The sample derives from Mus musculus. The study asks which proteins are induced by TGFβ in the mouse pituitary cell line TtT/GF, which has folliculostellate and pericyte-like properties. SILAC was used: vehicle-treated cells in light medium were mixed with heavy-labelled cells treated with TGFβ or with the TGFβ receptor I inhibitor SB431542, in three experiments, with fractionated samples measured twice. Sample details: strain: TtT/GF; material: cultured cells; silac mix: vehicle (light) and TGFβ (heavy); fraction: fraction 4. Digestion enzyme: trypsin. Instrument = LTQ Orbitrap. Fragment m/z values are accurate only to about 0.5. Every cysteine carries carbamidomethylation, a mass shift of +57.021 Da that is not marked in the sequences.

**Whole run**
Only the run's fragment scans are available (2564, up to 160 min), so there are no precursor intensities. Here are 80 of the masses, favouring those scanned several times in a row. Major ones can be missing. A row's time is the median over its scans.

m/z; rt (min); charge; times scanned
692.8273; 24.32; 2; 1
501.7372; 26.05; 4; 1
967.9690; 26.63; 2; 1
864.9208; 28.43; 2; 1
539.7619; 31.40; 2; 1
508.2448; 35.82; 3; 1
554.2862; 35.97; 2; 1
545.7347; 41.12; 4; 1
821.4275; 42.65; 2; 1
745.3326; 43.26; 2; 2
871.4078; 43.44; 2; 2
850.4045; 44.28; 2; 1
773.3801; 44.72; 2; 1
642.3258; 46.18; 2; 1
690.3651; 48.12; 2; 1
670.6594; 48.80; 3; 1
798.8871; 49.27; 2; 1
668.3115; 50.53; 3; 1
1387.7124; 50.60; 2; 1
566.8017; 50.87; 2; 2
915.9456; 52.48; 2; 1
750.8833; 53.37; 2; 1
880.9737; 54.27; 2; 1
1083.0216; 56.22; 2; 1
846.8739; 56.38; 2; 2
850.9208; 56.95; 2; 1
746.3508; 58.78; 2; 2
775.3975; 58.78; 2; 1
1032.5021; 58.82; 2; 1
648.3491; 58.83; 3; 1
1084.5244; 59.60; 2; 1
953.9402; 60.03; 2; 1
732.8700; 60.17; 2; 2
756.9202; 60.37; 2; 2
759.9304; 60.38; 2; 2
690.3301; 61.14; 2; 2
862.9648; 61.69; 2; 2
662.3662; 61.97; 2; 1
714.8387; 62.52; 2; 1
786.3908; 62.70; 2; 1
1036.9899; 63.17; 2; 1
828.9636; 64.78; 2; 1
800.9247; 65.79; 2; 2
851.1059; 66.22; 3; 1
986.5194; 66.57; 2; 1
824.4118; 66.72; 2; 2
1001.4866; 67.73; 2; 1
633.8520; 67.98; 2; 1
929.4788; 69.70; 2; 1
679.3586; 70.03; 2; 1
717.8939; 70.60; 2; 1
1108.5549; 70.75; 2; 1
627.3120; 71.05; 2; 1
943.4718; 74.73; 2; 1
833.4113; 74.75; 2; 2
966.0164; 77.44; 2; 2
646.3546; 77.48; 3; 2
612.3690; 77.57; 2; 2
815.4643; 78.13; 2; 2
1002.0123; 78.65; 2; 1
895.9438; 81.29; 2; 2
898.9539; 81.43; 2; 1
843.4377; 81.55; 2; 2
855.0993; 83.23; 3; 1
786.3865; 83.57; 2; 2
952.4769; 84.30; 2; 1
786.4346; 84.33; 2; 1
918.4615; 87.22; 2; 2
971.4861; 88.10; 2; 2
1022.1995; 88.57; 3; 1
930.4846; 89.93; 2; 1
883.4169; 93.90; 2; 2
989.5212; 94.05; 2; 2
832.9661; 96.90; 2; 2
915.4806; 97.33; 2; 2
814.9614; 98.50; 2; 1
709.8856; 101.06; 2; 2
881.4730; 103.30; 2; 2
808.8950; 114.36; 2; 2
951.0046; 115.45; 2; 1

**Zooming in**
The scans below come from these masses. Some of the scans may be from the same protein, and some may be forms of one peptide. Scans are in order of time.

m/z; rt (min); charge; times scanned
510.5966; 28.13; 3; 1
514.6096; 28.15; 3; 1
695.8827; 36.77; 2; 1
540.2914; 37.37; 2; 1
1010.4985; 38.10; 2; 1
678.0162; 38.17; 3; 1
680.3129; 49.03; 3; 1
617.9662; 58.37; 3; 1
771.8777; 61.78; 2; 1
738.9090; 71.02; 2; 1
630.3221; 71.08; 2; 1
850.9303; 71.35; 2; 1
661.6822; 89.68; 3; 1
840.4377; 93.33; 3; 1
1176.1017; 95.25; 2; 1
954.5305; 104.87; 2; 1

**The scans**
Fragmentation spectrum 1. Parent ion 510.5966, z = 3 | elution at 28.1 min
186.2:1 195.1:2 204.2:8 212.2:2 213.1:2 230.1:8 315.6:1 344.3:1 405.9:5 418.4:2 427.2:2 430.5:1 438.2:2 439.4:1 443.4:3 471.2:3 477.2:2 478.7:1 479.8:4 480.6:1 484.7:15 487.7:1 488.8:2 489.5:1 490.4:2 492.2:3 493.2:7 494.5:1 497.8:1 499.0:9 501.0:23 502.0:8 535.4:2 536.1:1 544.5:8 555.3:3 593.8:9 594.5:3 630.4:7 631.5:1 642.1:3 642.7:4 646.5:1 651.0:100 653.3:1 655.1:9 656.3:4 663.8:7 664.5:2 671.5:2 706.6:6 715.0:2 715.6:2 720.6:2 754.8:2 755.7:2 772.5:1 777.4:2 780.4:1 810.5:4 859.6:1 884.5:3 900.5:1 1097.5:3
Explained peaks: 204.2: y2 +GK; 418.4: y4 +VD; 630.4: y6 +PD; 479.8: y9++ +VTK; 593.8: y11++ +VE; 651.0: y12++ +N; 230.1: b2 +TQ; 443.4: b4 +NV; 499.0: b9++; 663.8: b12++ +DVD; 212.2: b2-H2O; 555.3: b5-NH3; 655.1: b12-H2O++; 631.5: y6 13C
Assignment: TQNVEVTKPDVDGK
Confidence in the match: 99%
From: CD2-associated protein (Cd2ap, Q9JLQ0)

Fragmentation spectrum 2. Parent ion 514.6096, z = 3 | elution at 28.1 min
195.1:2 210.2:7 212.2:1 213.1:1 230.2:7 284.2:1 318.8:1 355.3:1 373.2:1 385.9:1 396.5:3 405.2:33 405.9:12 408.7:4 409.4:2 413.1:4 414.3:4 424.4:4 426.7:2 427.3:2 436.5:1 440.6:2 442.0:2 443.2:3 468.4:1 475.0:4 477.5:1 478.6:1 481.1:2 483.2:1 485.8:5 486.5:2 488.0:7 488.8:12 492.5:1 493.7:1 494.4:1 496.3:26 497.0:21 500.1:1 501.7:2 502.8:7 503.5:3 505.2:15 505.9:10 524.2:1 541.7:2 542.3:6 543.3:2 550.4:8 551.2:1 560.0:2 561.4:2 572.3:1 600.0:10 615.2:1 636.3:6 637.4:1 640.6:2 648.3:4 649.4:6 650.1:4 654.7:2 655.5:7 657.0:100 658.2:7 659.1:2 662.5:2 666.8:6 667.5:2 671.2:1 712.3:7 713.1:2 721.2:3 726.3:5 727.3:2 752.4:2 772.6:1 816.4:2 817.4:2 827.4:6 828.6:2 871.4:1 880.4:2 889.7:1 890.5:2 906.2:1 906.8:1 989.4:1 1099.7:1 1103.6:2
Against scan 1, the neutral mass is about 12.04 Da heavier. Recurring here: scan 1's b2 and b4. Shifted by that mass, divided by the ion's charge: that scan's y9++ to 485.8, y11++ to 600.0, y12++ to 657.0.
Explained peaks: 210.2: y2 +GK(+6); 424.4: y4 +VD; 636.3: y6 +PD; 485.8: y9++ +VTK(+6); 550.4: y10++ +E; 600.0: y11++ +V; 657.0: y12++ +N; 721.2: y13++ +Q; 230.2: b2 +TQ; 443.2: b4 +NV; 560.0: b10++; 637.4: y6 13C
Assignment: TQNVEVTK(+6)PDVDGK(+6)
Confidence in the match: 99%
From: CD2-associated protein (Cd2ap, Q9JLQ0)

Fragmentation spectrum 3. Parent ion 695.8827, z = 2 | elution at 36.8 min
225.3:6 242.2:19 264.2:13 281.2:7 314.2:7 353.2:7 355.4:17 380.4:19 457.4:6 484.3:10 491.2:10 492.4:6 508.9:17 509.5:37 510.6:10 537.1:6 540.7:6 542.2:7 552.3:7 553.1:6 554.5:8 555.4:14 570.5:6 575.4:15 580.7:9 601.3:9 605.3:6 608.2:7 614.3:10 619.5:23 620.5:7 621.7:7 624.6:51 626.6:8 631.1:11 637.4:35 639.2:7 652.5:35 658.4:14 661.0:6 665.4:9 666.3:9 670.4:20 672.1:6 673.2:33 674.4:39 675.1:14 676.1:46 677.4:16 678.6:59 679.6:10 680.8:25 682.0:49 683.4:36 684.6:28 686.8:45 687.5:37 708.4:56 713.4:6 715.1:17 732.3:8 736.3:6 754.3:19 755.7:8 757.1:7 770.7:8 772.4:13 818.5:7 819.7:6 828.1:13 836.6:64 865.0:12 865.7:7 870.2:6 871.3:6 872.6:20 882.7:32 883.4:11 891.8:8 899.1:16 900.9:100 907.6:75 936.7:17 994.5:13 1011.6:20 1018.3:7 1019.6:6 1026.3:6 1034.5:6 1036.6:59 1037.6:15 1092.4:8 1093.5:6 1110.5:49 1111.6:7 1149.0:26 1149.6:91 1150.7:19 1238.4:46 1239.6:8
Explained peaks: 281.2: y2 +QK(+6); 380.4: y3 +V; 509.5: y4 +E; 637.4: y5 +Q; 708.4: y6 +A; 836.6: y7 +Q; 907.6: y8 +A; 1036.6: y9 +E; 1149.6: y10 +L; 575.4: y10++; 242.2: b2 +LQ; 355.4: b3 +L; 484.3: b4 +E; 555.4: b5 +A; 683.4: b6 +Q; 754.3: b7 +A; 882.7: b8 +Q; 1011.6: b9 +E; 1110.5: b10 +V; 1238.4: b11 +Q; 264.2: y2-NH3; 491.2: y4-H2O; 818.5: y7-H2O; 1019.6: y9-NH3; 225.3: b2-NH3; 665.4: b6-H2O; 666.3: b6-NH3; 736.3: b7-H2O; 994.5: b9-NH3; 686.8: precursor-H2O++; 510.6: y4 13C; 1037.6: y9 13C; 1111.6: b10 13C; 1150.7: y10 13C; 1239.6: b11 13C
Assignment: LQLEAQAQEVQK(+6)
Confidence in the match: 99%
From: Small ribosomal subunit protein mS26 (Mrps26, Q80ZS3)

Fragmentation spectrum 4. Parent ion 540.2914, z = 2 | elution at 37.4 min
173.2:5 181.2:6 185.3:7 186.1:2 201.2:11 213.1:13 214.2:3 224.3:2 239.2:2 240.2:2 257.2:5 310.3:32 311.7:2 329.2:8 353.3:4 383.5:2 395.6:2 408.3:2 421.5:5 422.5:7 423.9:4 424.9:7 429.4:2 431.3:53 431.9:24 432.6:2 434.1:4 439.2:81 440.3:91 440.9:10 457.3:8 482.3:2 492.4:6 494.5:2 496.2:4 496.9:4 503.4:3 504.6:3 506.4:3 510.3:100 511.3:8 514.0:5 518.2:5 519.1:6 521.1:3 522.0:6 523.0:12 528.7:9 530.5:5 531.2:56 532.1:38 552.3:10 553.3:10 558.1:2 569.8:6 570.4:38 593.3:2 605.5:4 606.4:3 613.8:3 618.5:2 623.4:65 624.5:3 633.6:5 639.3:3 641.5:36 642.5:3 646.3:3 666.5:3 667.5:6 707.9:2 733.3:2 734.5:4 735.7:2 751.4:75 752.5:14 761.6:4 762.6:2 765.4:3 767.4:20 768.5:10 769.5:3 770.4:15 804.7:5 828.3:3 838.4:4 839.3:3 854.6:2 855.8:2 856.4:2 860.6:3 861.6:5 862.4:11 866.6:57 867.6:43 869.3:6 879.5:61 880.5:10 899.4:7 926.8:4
Explained peaks: 181.2: y1 +R(+6); 310.3: y2 +E; 439.2: y3 +E; 510.3: y4 +A; 623.4: y5 +L; 751.4: y6 +Q; 879.5: y7 +Q; 201.2: b2 +SL; 329.2: b3 +Q; 457.3: b4 +Q; 570.4: b5 +L; 641.5: b6 +A; 770.4: b7 +E; 899.4: b8 +E; 492.4: y4-H2O; 605.5: y5-H2O; 861.6: y7-H2O; 862.4: y7-NH3; 552.3: b5-H2O; 553.3: b5-NH3; 173.2: a2; 440.3: y7++ or b4-NH3; 531.2: precursor-H2O++; 511.3: y4 13C; 624.5: y5 13C; 642.5: b6 13C; 752.5: y6 13C; 880.5: y7 13C
Assignment: SLQQLAEER(+6)
Confidence in the match: 99%
From: Spectrin alpha chain, non-erythrocytic 1 (Sptan1, P16546)

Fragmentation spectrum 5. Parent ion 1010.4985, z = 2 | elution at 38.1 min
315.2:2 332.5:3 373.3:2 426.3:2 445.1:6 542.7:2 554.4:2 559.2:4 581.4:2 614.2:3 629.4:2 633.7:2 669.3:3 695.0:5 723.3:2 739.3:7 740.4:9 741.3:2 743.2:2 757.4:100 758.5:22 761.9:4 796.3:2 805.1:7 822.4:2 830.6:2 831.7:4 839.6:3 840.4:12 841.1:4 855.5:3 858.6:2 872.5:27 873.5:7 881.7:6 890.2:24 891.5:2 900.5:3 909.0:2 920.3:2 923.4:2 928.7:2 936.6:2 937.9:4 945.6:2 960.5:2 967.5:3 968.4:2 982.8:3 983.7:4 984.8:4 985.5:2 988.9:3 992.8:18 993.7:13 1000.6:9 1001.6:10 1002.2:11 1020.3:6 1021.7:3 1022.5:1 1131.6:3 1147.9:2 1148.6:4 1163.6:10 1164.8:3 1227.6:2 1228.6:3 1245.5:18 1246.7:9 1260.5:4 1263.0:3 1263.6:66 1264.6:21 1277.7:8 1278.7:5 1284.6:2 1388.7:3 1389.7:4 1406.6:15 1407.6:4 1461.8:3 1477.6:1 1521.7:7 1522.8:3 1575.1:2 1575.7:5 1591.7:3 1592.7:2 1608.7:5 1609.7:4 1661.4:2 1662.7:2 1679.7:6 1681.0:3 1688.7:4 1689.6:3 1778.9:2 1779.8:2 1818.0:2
Explained peaks: 559.2: y5; 757.4: y7 +PT; 872.5: y8 +D; 1000.6: y9 +K; 1163.6: y10 +Y; 1277.7: y11 +N; 1406.6: y12 +E; 1521.7: y13 +D; 1608.7: y14 +S; 1679.7: y15 +A; 1778.9: y16 +V; 890.2: y16++; 614.2: b6; 743.2: b7 +E; 1020.3: b9 +NY; 1148.6: b10 +K; 1263.6: b11 +D; 1575.7: b14 +PTN; 1688.7: b15 +L; 739.3: y7-H2O; 740.4: y7-NH3; 1388.7: y12-H2O; 1389.7: y12-NH3; 1591.7: y14-NH3; 1131.6: b10-NH3; 1245.5: b11-H2O; 840.4: b8-NH3 or y15++; 1001.6: precursor-H2O++; 1002.2: precursor-NH3++; 741.3: y7-NH3 13C; 758.5: y7 13C; 873.5: y8 13C; 1246.7: b11-H2O 13C; 1264.6: b11 13C; 1278.7: y11 13C; 1407.6: y12 13C; 1522.8: y13 13C; 1592.7: y14-NH3 13C; 1609.7: y14 13C; 1689.6: b15 13C; 1779.8: y16 13C
Assignment: LQVASDENYKDPTNLQGK
Confidence in the match: 99%
From: Spectrin alpha chain, non-erythrocytic 1 (Sptan1, P16546)

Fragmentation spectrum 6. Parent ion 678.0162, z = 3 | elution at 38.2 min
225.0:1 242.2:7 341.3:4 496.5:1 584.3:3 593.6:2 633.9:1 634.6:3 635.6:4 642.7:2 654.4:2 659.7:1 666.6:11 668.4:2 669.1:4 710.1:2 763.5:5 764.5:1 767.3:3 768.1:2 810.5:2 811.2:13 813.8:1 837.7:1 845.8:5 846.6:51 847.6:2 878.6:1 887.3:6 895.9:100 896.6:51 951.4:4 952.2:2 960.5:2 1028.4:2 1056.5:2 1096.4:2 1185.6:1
Explained peaks: 666.6: y6; 763.5: y7 +P; 710.1: y12++; 767.3: y13++ +D; 811.2: y14++ +S; 846.6: y15++ +A; 895.9: y16++ +V; 242.2: b2 +LQ; 341.3: b3 +V; 635.6: b11++; 764.5: y7 13C
Assignment: LQVASDENYK(+6)DPTNLQGK(+6)
Confidence in the match: 99%
From: Spectrin alpha chain, non-erythrocytic 1 (Sptan1, P16546)

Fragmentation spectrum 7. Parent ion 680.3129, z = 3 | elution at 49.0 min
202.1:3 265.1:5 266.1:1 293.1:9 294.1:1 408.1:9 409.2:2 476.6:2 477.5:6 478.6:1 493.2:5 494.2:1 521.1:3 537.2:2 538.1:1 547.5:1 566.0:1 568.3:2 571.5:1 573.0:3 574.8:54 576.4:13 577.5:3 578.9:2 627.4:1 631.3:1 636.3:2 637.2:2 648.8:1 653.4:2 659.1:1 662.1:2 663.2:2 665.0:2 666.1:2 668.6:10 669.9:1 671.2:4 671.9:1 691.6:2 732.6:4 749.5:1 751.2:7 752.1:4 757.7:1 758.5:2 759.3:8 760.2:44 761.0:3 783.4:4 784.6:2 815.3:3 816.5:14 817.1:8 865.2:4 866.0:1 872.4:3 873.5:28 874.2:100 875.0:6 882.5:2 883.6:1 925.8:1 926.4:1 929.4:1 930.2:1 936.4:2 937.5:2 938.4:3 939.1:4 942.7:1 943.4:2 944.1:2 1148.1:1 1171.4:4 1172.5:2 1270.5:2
Explained peaks: 576.4: y5; 936.4: y8 +NMD; 537.2: y9++ +H; 760.2: y13++; 816.5: y14++ +I; 874.2: y15++ +D; 293.1: b2 +YE; 408.1: b3 +D; 944.1: b16++; 265.1: a2; 493.2: a4; 409.2: b3 13C; 577.5: y5 13C; 937.5: y8 13C
Assignment: YEDICPSTHNMDVPNIK(+6)
Confidence in the match: 99%
From: Eukaryotic translation initiation factor 5A-1 (Eif5a, P63242) (or a close relative)

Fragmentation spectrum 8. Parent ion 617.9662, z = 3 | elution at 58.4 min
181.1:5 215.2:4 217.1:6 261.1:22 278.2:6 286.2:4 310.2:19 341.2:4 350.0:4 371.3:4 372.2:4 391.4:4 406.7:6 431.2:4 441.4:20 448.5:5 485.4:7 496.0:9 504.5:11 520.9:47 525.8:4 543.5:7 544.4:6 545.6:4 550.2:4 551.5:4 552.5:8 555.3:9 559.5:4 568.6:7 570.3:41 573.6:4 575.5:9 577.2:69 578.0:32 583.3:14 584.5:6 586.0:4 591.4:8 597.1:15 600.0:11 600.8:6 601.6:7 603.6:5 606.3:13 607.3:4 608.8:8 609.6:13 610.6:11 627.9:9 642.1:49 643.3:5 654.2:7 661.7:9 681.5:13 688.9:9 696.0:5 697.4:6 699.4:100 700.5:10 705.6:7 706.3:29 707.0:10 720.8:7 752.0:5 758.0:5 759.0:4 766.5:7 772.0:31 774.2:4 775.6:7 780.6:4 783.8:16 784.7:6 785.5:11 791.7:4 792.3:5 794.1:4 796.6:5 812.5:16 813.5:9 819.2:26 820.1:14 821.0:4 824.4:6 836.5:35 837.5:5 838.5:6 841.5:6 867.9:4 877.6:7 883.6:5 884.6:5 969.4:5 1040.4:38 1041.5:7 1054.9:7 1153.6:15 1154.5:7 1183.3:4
Explained peaks: 181.1: y1 +R(+6); 310.2: y2 +E; 441.4: y3 +M; 570.3: y4 +E; 699.4: y5 +E; 812.5: y6 +I; 883.6: y7 +A; 485.4: b8++; 1040.4: b9 +A; 520.9: b9++; 1153.6: b10 +I; 577.2: b10++; 642.1: b11++ +E; 706.3: b12++ +E; 772.0: b13++ +M; 836.5: b14++ +E; 681.5: y5-H2O; 372.2: a3; 700.5: y5 13C; 813.5: y6 13C; 1041.5: b9 13C; 1154.5: b10 13C
Assignment: YVHPLTEEAIEEMER(+6)
Confidence in the match: 99%
From: Ferrochelatase, mitochondrial (Fech, P22315)

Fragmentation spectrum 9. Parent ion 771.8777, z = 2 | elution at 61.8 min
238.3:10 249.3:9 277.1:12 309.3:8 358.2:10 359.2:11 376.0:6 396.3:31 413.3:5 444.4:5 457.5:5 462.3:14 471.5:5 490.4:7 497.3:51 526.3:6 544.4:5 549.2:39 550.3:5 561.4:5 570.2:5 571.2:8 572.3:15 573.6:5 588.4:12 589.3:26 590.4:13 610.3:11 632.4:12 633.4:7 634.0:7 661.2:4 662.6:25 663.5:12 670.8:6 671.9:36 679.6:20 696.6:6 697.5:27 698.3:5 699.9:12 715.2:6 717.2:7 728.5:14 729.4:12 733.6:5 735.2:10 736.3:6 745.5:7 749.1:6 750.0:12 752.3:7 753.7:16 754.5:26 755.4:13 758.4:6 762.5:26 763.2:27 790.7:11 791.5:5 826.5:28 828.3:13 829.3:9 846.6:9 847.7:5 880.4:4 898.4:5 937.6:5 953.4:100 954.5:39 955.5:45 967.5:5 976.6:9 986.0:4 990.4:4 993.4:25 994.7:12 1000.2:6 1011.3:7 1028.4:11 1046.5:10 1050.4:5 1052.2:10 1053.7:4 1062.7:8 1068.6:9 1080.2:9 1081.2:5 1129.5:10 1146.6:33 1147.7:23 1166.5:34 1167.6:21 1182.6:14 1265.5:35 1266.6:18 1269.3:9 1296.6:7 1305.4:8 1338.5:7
Explained peaks: 238.3: y2 +GR(+6); 309.3: y3 +A; 396.3: y4 +S; 497.3: y5 +T; 610.3: y6 +I; 697.5: y7 +S; 826.5: y8 +E; 955.5: y9 +E; 1068.6: y10 +L; 1182.6: y11 +N; 671.9: y12++ +C; 728.5: y13++ +L; 588.4: b5; 846.6: b7 +EE; 1046.5: b9 +SI; 937.6: y9-H2O; 570.2: b5-H2O; 828.3: b7-H2O; 763.2: precursor-H2O++; 847.7: b7 13C
Assignment: SLCNLEESITSAGR(+6)
Confidence in the match: 99%
From: Protein FAM98B (Fam98b, Q80VD1)

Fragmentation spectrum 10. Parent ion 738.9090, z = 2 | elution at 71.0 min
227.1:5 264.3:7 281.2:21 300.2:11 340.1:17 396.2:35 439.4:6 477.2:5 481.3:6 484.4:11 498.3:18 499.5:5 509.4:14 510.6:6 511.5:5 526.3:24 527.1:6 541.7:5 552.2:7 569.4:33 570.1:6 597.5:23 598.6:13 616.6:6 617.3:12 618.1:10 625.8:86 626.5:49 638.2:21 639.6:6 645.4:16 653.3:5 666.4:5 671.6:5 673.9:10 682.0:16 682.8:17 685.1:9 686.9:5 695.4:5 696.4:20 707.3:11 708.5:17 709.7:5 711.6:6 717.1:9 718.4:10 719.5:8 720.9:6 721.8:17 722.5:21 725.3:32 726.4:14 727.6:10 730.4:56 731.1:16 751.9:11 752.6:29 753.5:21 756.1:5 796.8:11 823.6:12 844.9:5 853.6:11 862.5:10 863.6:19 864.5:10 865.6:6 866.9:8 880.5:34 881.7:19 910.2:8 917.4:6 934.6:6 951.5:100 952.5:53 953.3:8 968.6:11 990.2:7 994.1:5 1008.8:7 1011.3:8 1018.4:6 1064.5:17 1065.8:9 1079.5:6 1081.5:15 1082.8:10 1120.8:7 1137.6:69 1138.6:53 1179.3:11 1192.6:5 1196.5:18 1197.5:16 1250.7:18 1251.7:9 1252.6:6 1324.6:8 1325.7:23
Explained peaks: 281.2: y2 +QK(+6); 396.2: y3 +D; 509.4: y4 +L; 638.2: y5 +E; 752.6: y6 +N; 880.5: y7 +Q; 951.5: y8 +A; 1137.6: y9 +W; 1250.7: y10 +L; 625.8: y10++; 227.1: b2 +LL; 340.1: b3 +L; 526.3: b4 +W; 597.5: b5 +A; 725.3: b6 +Q; 968.6: b8 +NE; 1081.5: b9 +L; 1196.5: b10 +D; 1324.6: b11 +Q; 862.5: y7-H2O; 934.6: y8-NH3; 707.3: b6-H2O; 708.5: b6-NH3; 1064.5: b9-NH3; 498.3: a4; 569.4: y9++ or a5; 527.1: b4 13C; 709.7: b6-NH3 13C; 726.4: b6 13C; 881.7: y7 13C; 952.5: y8 13C; 1138.6: y9 13C; 1197.5: b10 13C; 1251.7: y10 13C
Assignment: LLLWAQNELDQK(+6)
Confidence in the match: 99%
From: Glucose-induced degradation protein 8 homolog (Gid8, Q9D7M1)

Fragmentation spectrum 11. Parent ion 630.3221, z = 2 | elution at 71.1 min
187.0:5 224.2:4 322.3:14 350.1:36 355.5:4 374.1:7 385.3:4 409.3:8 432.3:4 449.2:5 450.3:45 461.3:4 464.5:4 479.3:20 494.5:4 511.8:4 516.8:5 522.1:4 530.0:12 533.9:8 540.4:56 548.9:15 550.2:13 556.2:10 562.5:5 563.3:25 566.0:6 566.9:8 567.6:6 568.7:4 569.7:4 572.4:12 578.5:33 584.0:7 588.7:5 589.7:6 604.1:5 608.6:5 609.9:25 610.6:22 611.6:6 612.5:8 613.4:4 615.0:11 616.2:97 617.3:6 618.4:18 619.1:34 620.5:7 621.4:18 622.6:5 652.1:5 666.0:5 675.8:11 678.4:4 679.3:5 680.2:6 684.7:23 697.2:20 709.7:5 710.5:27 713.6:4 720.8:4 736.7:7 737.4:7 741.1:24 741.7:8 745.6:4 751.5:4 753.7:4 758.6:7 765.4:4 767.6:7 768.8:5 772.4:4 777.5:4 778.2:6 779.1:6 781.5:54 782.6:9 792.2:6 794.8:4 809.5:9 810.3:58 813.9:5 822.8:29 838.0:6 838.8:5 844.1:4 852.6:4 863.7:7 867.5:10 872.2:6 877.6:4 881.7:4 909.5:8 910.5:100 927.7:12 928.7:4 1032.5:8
Explained peaks: 224.2: y2 +AK(+6); 450.3: y4 +PE; 563.3: y5 +L; 710.5: y6 +F; 781.5: y7 +A; 910.5: y8 +E; 548.9: y9++ +W; 350.1: b2 +YW; 479.3: b3 +E; 550.2: b4 +A; 697.2: b5 +F; 810.3: b6 +L; 461.3: b3-H2O; 679.3: b5-H2O; 322.3: a2; 522.1: a4; 621.4: precursor-H2O++; 782.6: y7 13C
Assignment: YWEAFLPEAK(+6)
Confidence in the match: 99%
From: Sorting nexin-2 (Snx2, Q9CWK8) (or a close relative)

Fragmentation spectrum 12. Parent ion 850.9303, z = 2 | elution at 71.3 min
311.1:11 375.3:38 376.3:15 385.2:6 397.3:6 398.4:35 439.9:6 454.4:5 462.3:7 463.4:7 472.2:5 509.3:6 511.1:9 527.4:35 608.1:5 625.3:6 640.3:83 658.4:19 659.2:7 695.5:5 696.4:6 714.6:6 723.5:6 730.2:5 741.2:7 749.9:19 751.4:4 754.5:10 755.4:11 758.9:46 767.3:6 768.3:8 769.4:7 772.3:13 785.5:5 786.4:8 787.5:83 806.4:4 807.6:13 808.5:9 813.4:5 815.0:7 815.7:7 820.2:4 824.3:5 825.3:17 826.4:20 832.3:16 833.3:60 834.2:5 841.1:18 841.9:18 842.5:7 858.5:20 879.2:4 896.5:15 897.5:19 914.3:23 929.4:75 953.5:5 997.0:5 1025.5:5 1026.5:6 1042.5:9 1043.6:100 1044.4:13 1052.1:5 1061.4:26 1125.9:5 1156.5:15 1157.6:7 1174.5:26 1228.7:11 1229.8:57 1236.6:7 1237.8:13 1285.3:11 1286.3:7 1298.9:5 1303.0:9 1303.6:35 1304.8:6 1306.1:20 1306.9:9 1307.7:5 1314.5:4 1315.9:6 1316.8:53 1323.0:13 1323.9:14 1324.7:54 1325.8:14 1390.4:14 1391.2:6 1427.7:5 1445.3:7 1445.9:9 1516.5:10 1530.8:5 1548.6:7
Explained peaks: 311.1: y3 +SAK(+6); 398.4: y4 +S; 527.4: y5 +E; 640.3: y6 +L; 787.5: y7 +F; 858.5: y8 +A; 929.4: y9 +A; 1043.6: y10 +N; 1229.8: y11 +W; 1316.8: y12 +S; 1445.9: y13 +E; 723.5: y13++; 758.9: y14++ +A; 385.2: b4; 472.2: b5 +S; 658.4: b6 +W; 772.3: b7 +N; 914.3: b9 +AA; 1061.4: b10 +F; 1174.5: b11 +L; 1303.6: b12 +E; 1548.6: b15 +SSA; 509.3: y5-H2O; 1025.5: y10-H2O; 1026.5: y10-NH3; 1427.7: y13-H2O; 454.4: b5-H2O; 754.5: b7-H2O; 755.4: b7-NH3; 826.4: b8-NH3; 896.5: b9-H2O; 897.5: b9-NH3; 1156.5: b11-H2O; 1530.8: b15-H2O; 659.2: b6 13C; 1044.4: y10 13C; 1304.8: b12 13C
Assignment: ALAESWNAAFLESSAK(+6)
Confidence in the match: 99%
From: GTP-binding protein Rheb (Rheb, Q921J2)

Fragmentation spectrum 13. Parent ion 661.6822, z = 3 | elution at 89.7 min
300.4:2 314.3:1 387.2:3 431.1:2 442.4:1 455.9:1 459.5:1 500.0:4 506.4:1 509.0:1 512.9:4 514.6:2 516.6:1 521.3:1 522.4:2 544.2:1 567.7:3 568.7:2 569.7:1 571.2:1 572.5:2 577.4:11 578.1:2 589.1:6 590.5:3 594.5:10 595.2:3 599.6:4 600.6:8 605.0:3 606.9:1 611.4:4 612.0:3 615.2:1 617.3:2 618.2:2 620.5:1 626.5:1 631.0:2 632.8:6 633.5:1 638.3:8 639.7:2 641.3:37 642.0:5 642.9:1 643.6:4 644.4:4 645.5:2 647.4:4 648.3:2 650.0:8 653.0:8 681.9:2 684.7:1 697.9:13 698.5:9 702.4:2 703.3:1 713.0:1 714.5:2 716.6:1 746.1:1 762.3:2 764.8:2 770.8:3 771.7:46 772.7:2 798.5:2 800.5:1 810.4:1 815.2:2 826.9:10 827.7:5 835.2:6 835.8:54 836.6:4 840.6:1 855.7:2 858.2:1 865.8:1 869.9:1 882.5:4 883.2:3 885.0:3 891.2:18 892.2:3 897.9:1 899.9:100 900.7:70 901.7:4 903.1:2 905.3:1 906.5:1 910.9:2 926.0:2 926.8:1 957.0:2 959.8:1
Explained peaks: 512.9: y8++; 577.4: y9++ +E; 641.3: y10++ +Q; 697.9: y11++ +L; 771.7: y12++ +F; 835.8: y13++ +Q; 899.9: y14++ +E; 891.2: y14-H2O++; 594.5: y14-H2O+++
Assignment: ALEQFLQEYFDGNLK(+6)R(+6)
Confidence in the match: 99%
From: Protein disulfide-isomerase A3 (Pdia3, P27773)

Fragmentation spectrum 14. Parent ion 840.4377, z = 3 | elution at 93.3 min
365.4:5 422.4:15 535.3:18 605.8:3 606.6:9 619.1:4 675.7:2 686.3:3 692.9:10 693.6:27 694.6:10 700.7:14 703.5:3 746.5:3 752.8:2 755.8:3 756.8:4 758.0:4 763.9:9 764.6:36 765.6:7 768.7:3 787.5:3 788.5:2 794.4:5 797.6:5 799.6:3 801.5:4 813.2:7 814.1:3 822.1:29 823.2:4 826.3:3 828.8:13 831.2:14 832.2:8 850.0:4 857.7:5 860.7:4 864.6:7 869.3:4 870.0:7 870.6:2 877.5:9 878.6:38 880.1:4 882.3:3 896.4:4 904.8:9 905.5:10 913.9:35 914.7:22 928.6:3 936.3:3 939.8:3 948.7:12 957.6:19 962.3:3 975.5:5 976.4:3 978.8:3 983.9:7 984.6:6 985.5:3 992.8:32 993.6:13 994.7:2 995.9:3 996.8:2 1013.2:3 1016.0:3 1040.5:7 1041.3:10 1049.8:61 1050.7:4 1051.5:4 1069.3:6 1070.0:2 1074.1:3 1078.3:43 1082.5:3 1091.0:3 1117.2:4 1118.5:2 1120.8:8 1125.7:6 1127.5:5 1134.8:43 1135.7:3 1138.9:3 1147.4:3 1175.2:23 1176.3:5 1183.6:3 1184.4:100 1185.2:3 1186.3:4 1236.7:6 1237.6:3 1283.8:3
Explained peaks: 365.4: y3 +LVK(+6); 422.4: y4 +G; 535.3: y5 +L; 606.6: y6 +A; 693.6: y7 +S; 764.6: y8 +A; 877.5: y9 +L; 992.8: y10 +D; 1120.8: y11 +Q; 1283.8: y12 +Y; 1236.7: b11; 700.7: b12++ +Y; 822.1: b14++ +QD; 878.6: b15++ +L; 957.6: b17++ +AS; 1049.8: b19++ +AL; 1078.3: b20++ +G; 1134.8: b21++ +L; 1184.4: b22++ +V; 948.7: b17-H2O++; 1175.2: b22-H2O++; 913.9: b16++ or y17++; 694.6: y7 13C; 765.6: y8 13C; 1237.6: b11 13C
Assignment: ILQNSHGVEEEYQDLASALGLVK(+6)
Confidence in the match: 99%
From: Rho guanine nucleotide exchange factor 2 (Arhgef2, Q60875)

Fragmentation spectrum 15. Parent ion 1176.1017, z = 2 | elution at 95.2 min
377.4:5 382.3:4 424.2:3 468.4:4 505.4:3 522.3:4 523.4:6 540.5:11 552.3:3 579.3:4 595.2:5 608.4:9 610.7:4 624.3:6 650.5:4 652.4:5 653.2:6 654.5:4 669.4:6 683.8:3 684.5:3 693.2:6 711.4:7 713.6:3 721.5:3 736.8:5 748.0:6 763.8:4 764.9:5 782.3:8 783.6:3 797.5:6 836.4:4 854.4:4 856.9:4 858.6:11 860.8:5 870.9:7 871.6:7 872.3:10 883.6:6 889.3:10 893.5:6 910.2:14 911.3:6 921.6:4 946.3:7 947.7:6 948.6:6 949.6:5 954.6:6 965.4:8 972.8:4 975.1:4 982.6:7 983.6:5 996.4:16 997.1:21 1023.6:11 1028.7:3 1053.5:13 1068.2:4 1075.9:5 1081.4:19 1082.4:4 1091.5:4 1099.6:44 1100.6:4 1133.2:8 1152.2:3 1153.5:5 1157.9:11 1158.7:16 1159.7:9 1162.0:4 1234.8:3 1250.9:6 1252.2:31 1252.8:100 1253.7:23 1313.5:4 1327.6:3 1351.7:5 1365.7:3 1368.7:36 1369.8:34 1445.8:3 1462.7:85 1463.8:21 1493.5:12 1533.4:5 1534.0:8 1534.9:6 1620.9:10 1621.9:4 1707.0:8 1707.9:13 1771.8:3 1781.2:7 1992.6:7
Explained peaks: 711.4: y6; 858.6: y7 +F; 1252.8: y11; 1365.7: y12 +L; 1462.7: y13 +P; 1620.9: y15 +SA; 889.3: b8; 1099.6: b10 +PL; 1493.5: b14; 1771.8: b16 +FM; 954.6: y8-NH3; 1234.8: y11-H2O; 1445.8: y13-NH3; 872.3: b8-NH3; 1081.4: b10-H2O; 1100.6: b10 13C; 1253.7: y11 13C; 1463.8: y13 13C; 1621.9: y15 13C
Assignment: SLIEQCSAPLPPSIFMELANK(+6)
Confidence in the match: 99%
From: Farnesyl pyrophosphate synthase (Fdps, Q920E5)

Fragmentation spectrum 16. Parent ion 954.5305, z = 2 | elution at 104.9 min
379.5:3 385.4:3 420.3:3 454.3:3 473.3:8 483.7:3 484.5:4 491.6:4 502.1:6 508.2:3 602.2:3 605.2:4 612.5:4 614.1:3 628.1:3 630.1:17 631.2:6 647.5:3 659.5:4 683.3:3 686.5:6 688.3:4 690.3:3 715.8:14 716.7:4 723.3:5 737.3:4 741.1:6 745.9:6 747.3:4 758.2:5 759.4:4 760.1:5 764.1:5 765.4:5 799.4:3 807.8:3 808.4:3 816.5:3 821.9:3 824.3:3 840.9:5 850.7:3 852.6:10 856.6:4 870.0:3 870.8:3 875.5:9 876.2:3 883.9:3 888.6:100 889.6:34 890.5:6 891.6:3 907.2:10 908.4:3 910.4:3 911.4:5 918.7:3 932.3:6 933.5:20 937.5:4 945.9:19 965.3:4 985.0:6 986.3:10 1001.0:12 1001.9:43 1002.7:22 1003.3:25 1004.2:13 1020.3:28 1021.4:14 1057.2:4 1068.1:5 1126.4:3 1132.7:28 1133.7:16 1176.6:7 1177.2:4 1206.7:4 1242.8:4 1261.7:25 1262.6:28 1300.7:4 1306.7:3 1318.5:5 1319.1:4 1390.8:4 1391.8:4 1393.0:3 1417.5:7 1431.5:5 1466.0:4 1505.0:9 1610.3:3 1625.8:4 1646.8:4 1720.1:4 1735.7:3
Explained peaks: 888.6: y8; 1001.9: y9 +L; 1132.7: y10 +M; 1261.7: y11 +E; 1390.8: y12 +E; 1505.0: y13 +N; 852.6: y15++ +AQ; 907.2: b8; 1020.3: b9 +L; 686.5: y6-H2O; 630.1: b6-NH3; 758.2: b7-H2O; 1003.3: b9-NH3; 1300.7: b12-NH3; 1625.8: b15-NH3; 631.2: b6-NH3 13C; 889.6: y8 13C; 908.4: b8 13C; 1004.2: b9-NH3 13C; 1021.4: b9 13C; 1133.7: y10 13C; 1391.8: y12 13C
Assignment: FGAQNEEMLPSILVLLK(+6)
Confidence in the match: 99%
From: Coatomer subunit gamma-1 (Copg1, Q9QZE5)

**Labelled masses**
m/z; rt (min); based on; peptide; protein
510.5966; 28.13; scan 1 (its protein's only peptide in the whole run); TQNVEVTKPDVDGK; Cd2ap (rests on one peptide)
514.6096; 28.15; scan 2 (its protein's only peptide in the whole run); TQNVEVTK(+6)PDVDGK(+6); Cd2ap (rests on one peptide)
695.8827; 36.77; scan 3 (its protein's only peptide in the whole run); LQLEAQAQEVQK(+6); Mrps26 (rests on one peptide)
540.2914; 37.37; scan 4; SLQQLAEER(+6); Sptan1
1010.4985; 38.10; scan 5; LQVASDENYKDPTNLQGK; Sptan1
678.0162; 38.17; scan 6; LQVASDENYK(+6)DPTNLQGK(+6); Sptan1
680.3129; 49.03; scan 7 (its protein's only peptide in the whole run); YEDICPSTHNMDVPNIK(+6); Eif5a (or a close relative) (rests on one peptide)
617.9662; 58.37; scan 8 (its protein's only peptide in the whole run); YVHPLTEEAIEEMER(+6); Fech (rests on one peptide)
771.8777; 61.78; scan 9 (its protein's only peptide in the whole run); SLCNLEESITSAGR(+6); Fam98b (rests on one peptide)
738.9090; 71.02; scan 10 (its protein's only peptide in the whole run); LLLWAQNELDQK(+6); Gid8 (rests on one peptide)
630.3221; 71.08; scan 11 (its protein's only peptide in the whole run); YWEAFLPEAK(+6); Snx2 (or a close relative) (rests on one peptide)
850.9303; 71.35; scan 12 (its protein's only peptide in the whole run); ALAESWNAAFLESSAK(+6); Rheb (rests on one peptide)
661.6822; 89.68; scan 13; ALEQFLQEYFDGNLK(+6)R(+6); Pdia3
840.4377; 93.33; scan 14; ILQNSHGVEEEYQDLASALGLVK(+6); Arhgef2
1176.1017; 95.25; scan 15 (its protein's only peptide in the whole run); SLIEQCSAPLPPSIFMELANK(+6); Fdps (rests on one peptide)
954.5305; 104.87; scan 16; FGAQNEEMLPSILVLLK(+6); Copg1

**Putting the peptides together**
- Scans 4, 5 and 6: 2 peptides of Spectrin alpha chain, non-erythrocytic 1 (Sptan1, P16546). These scans cover residues 64-81 and 1217-1225 of its 2472 residues.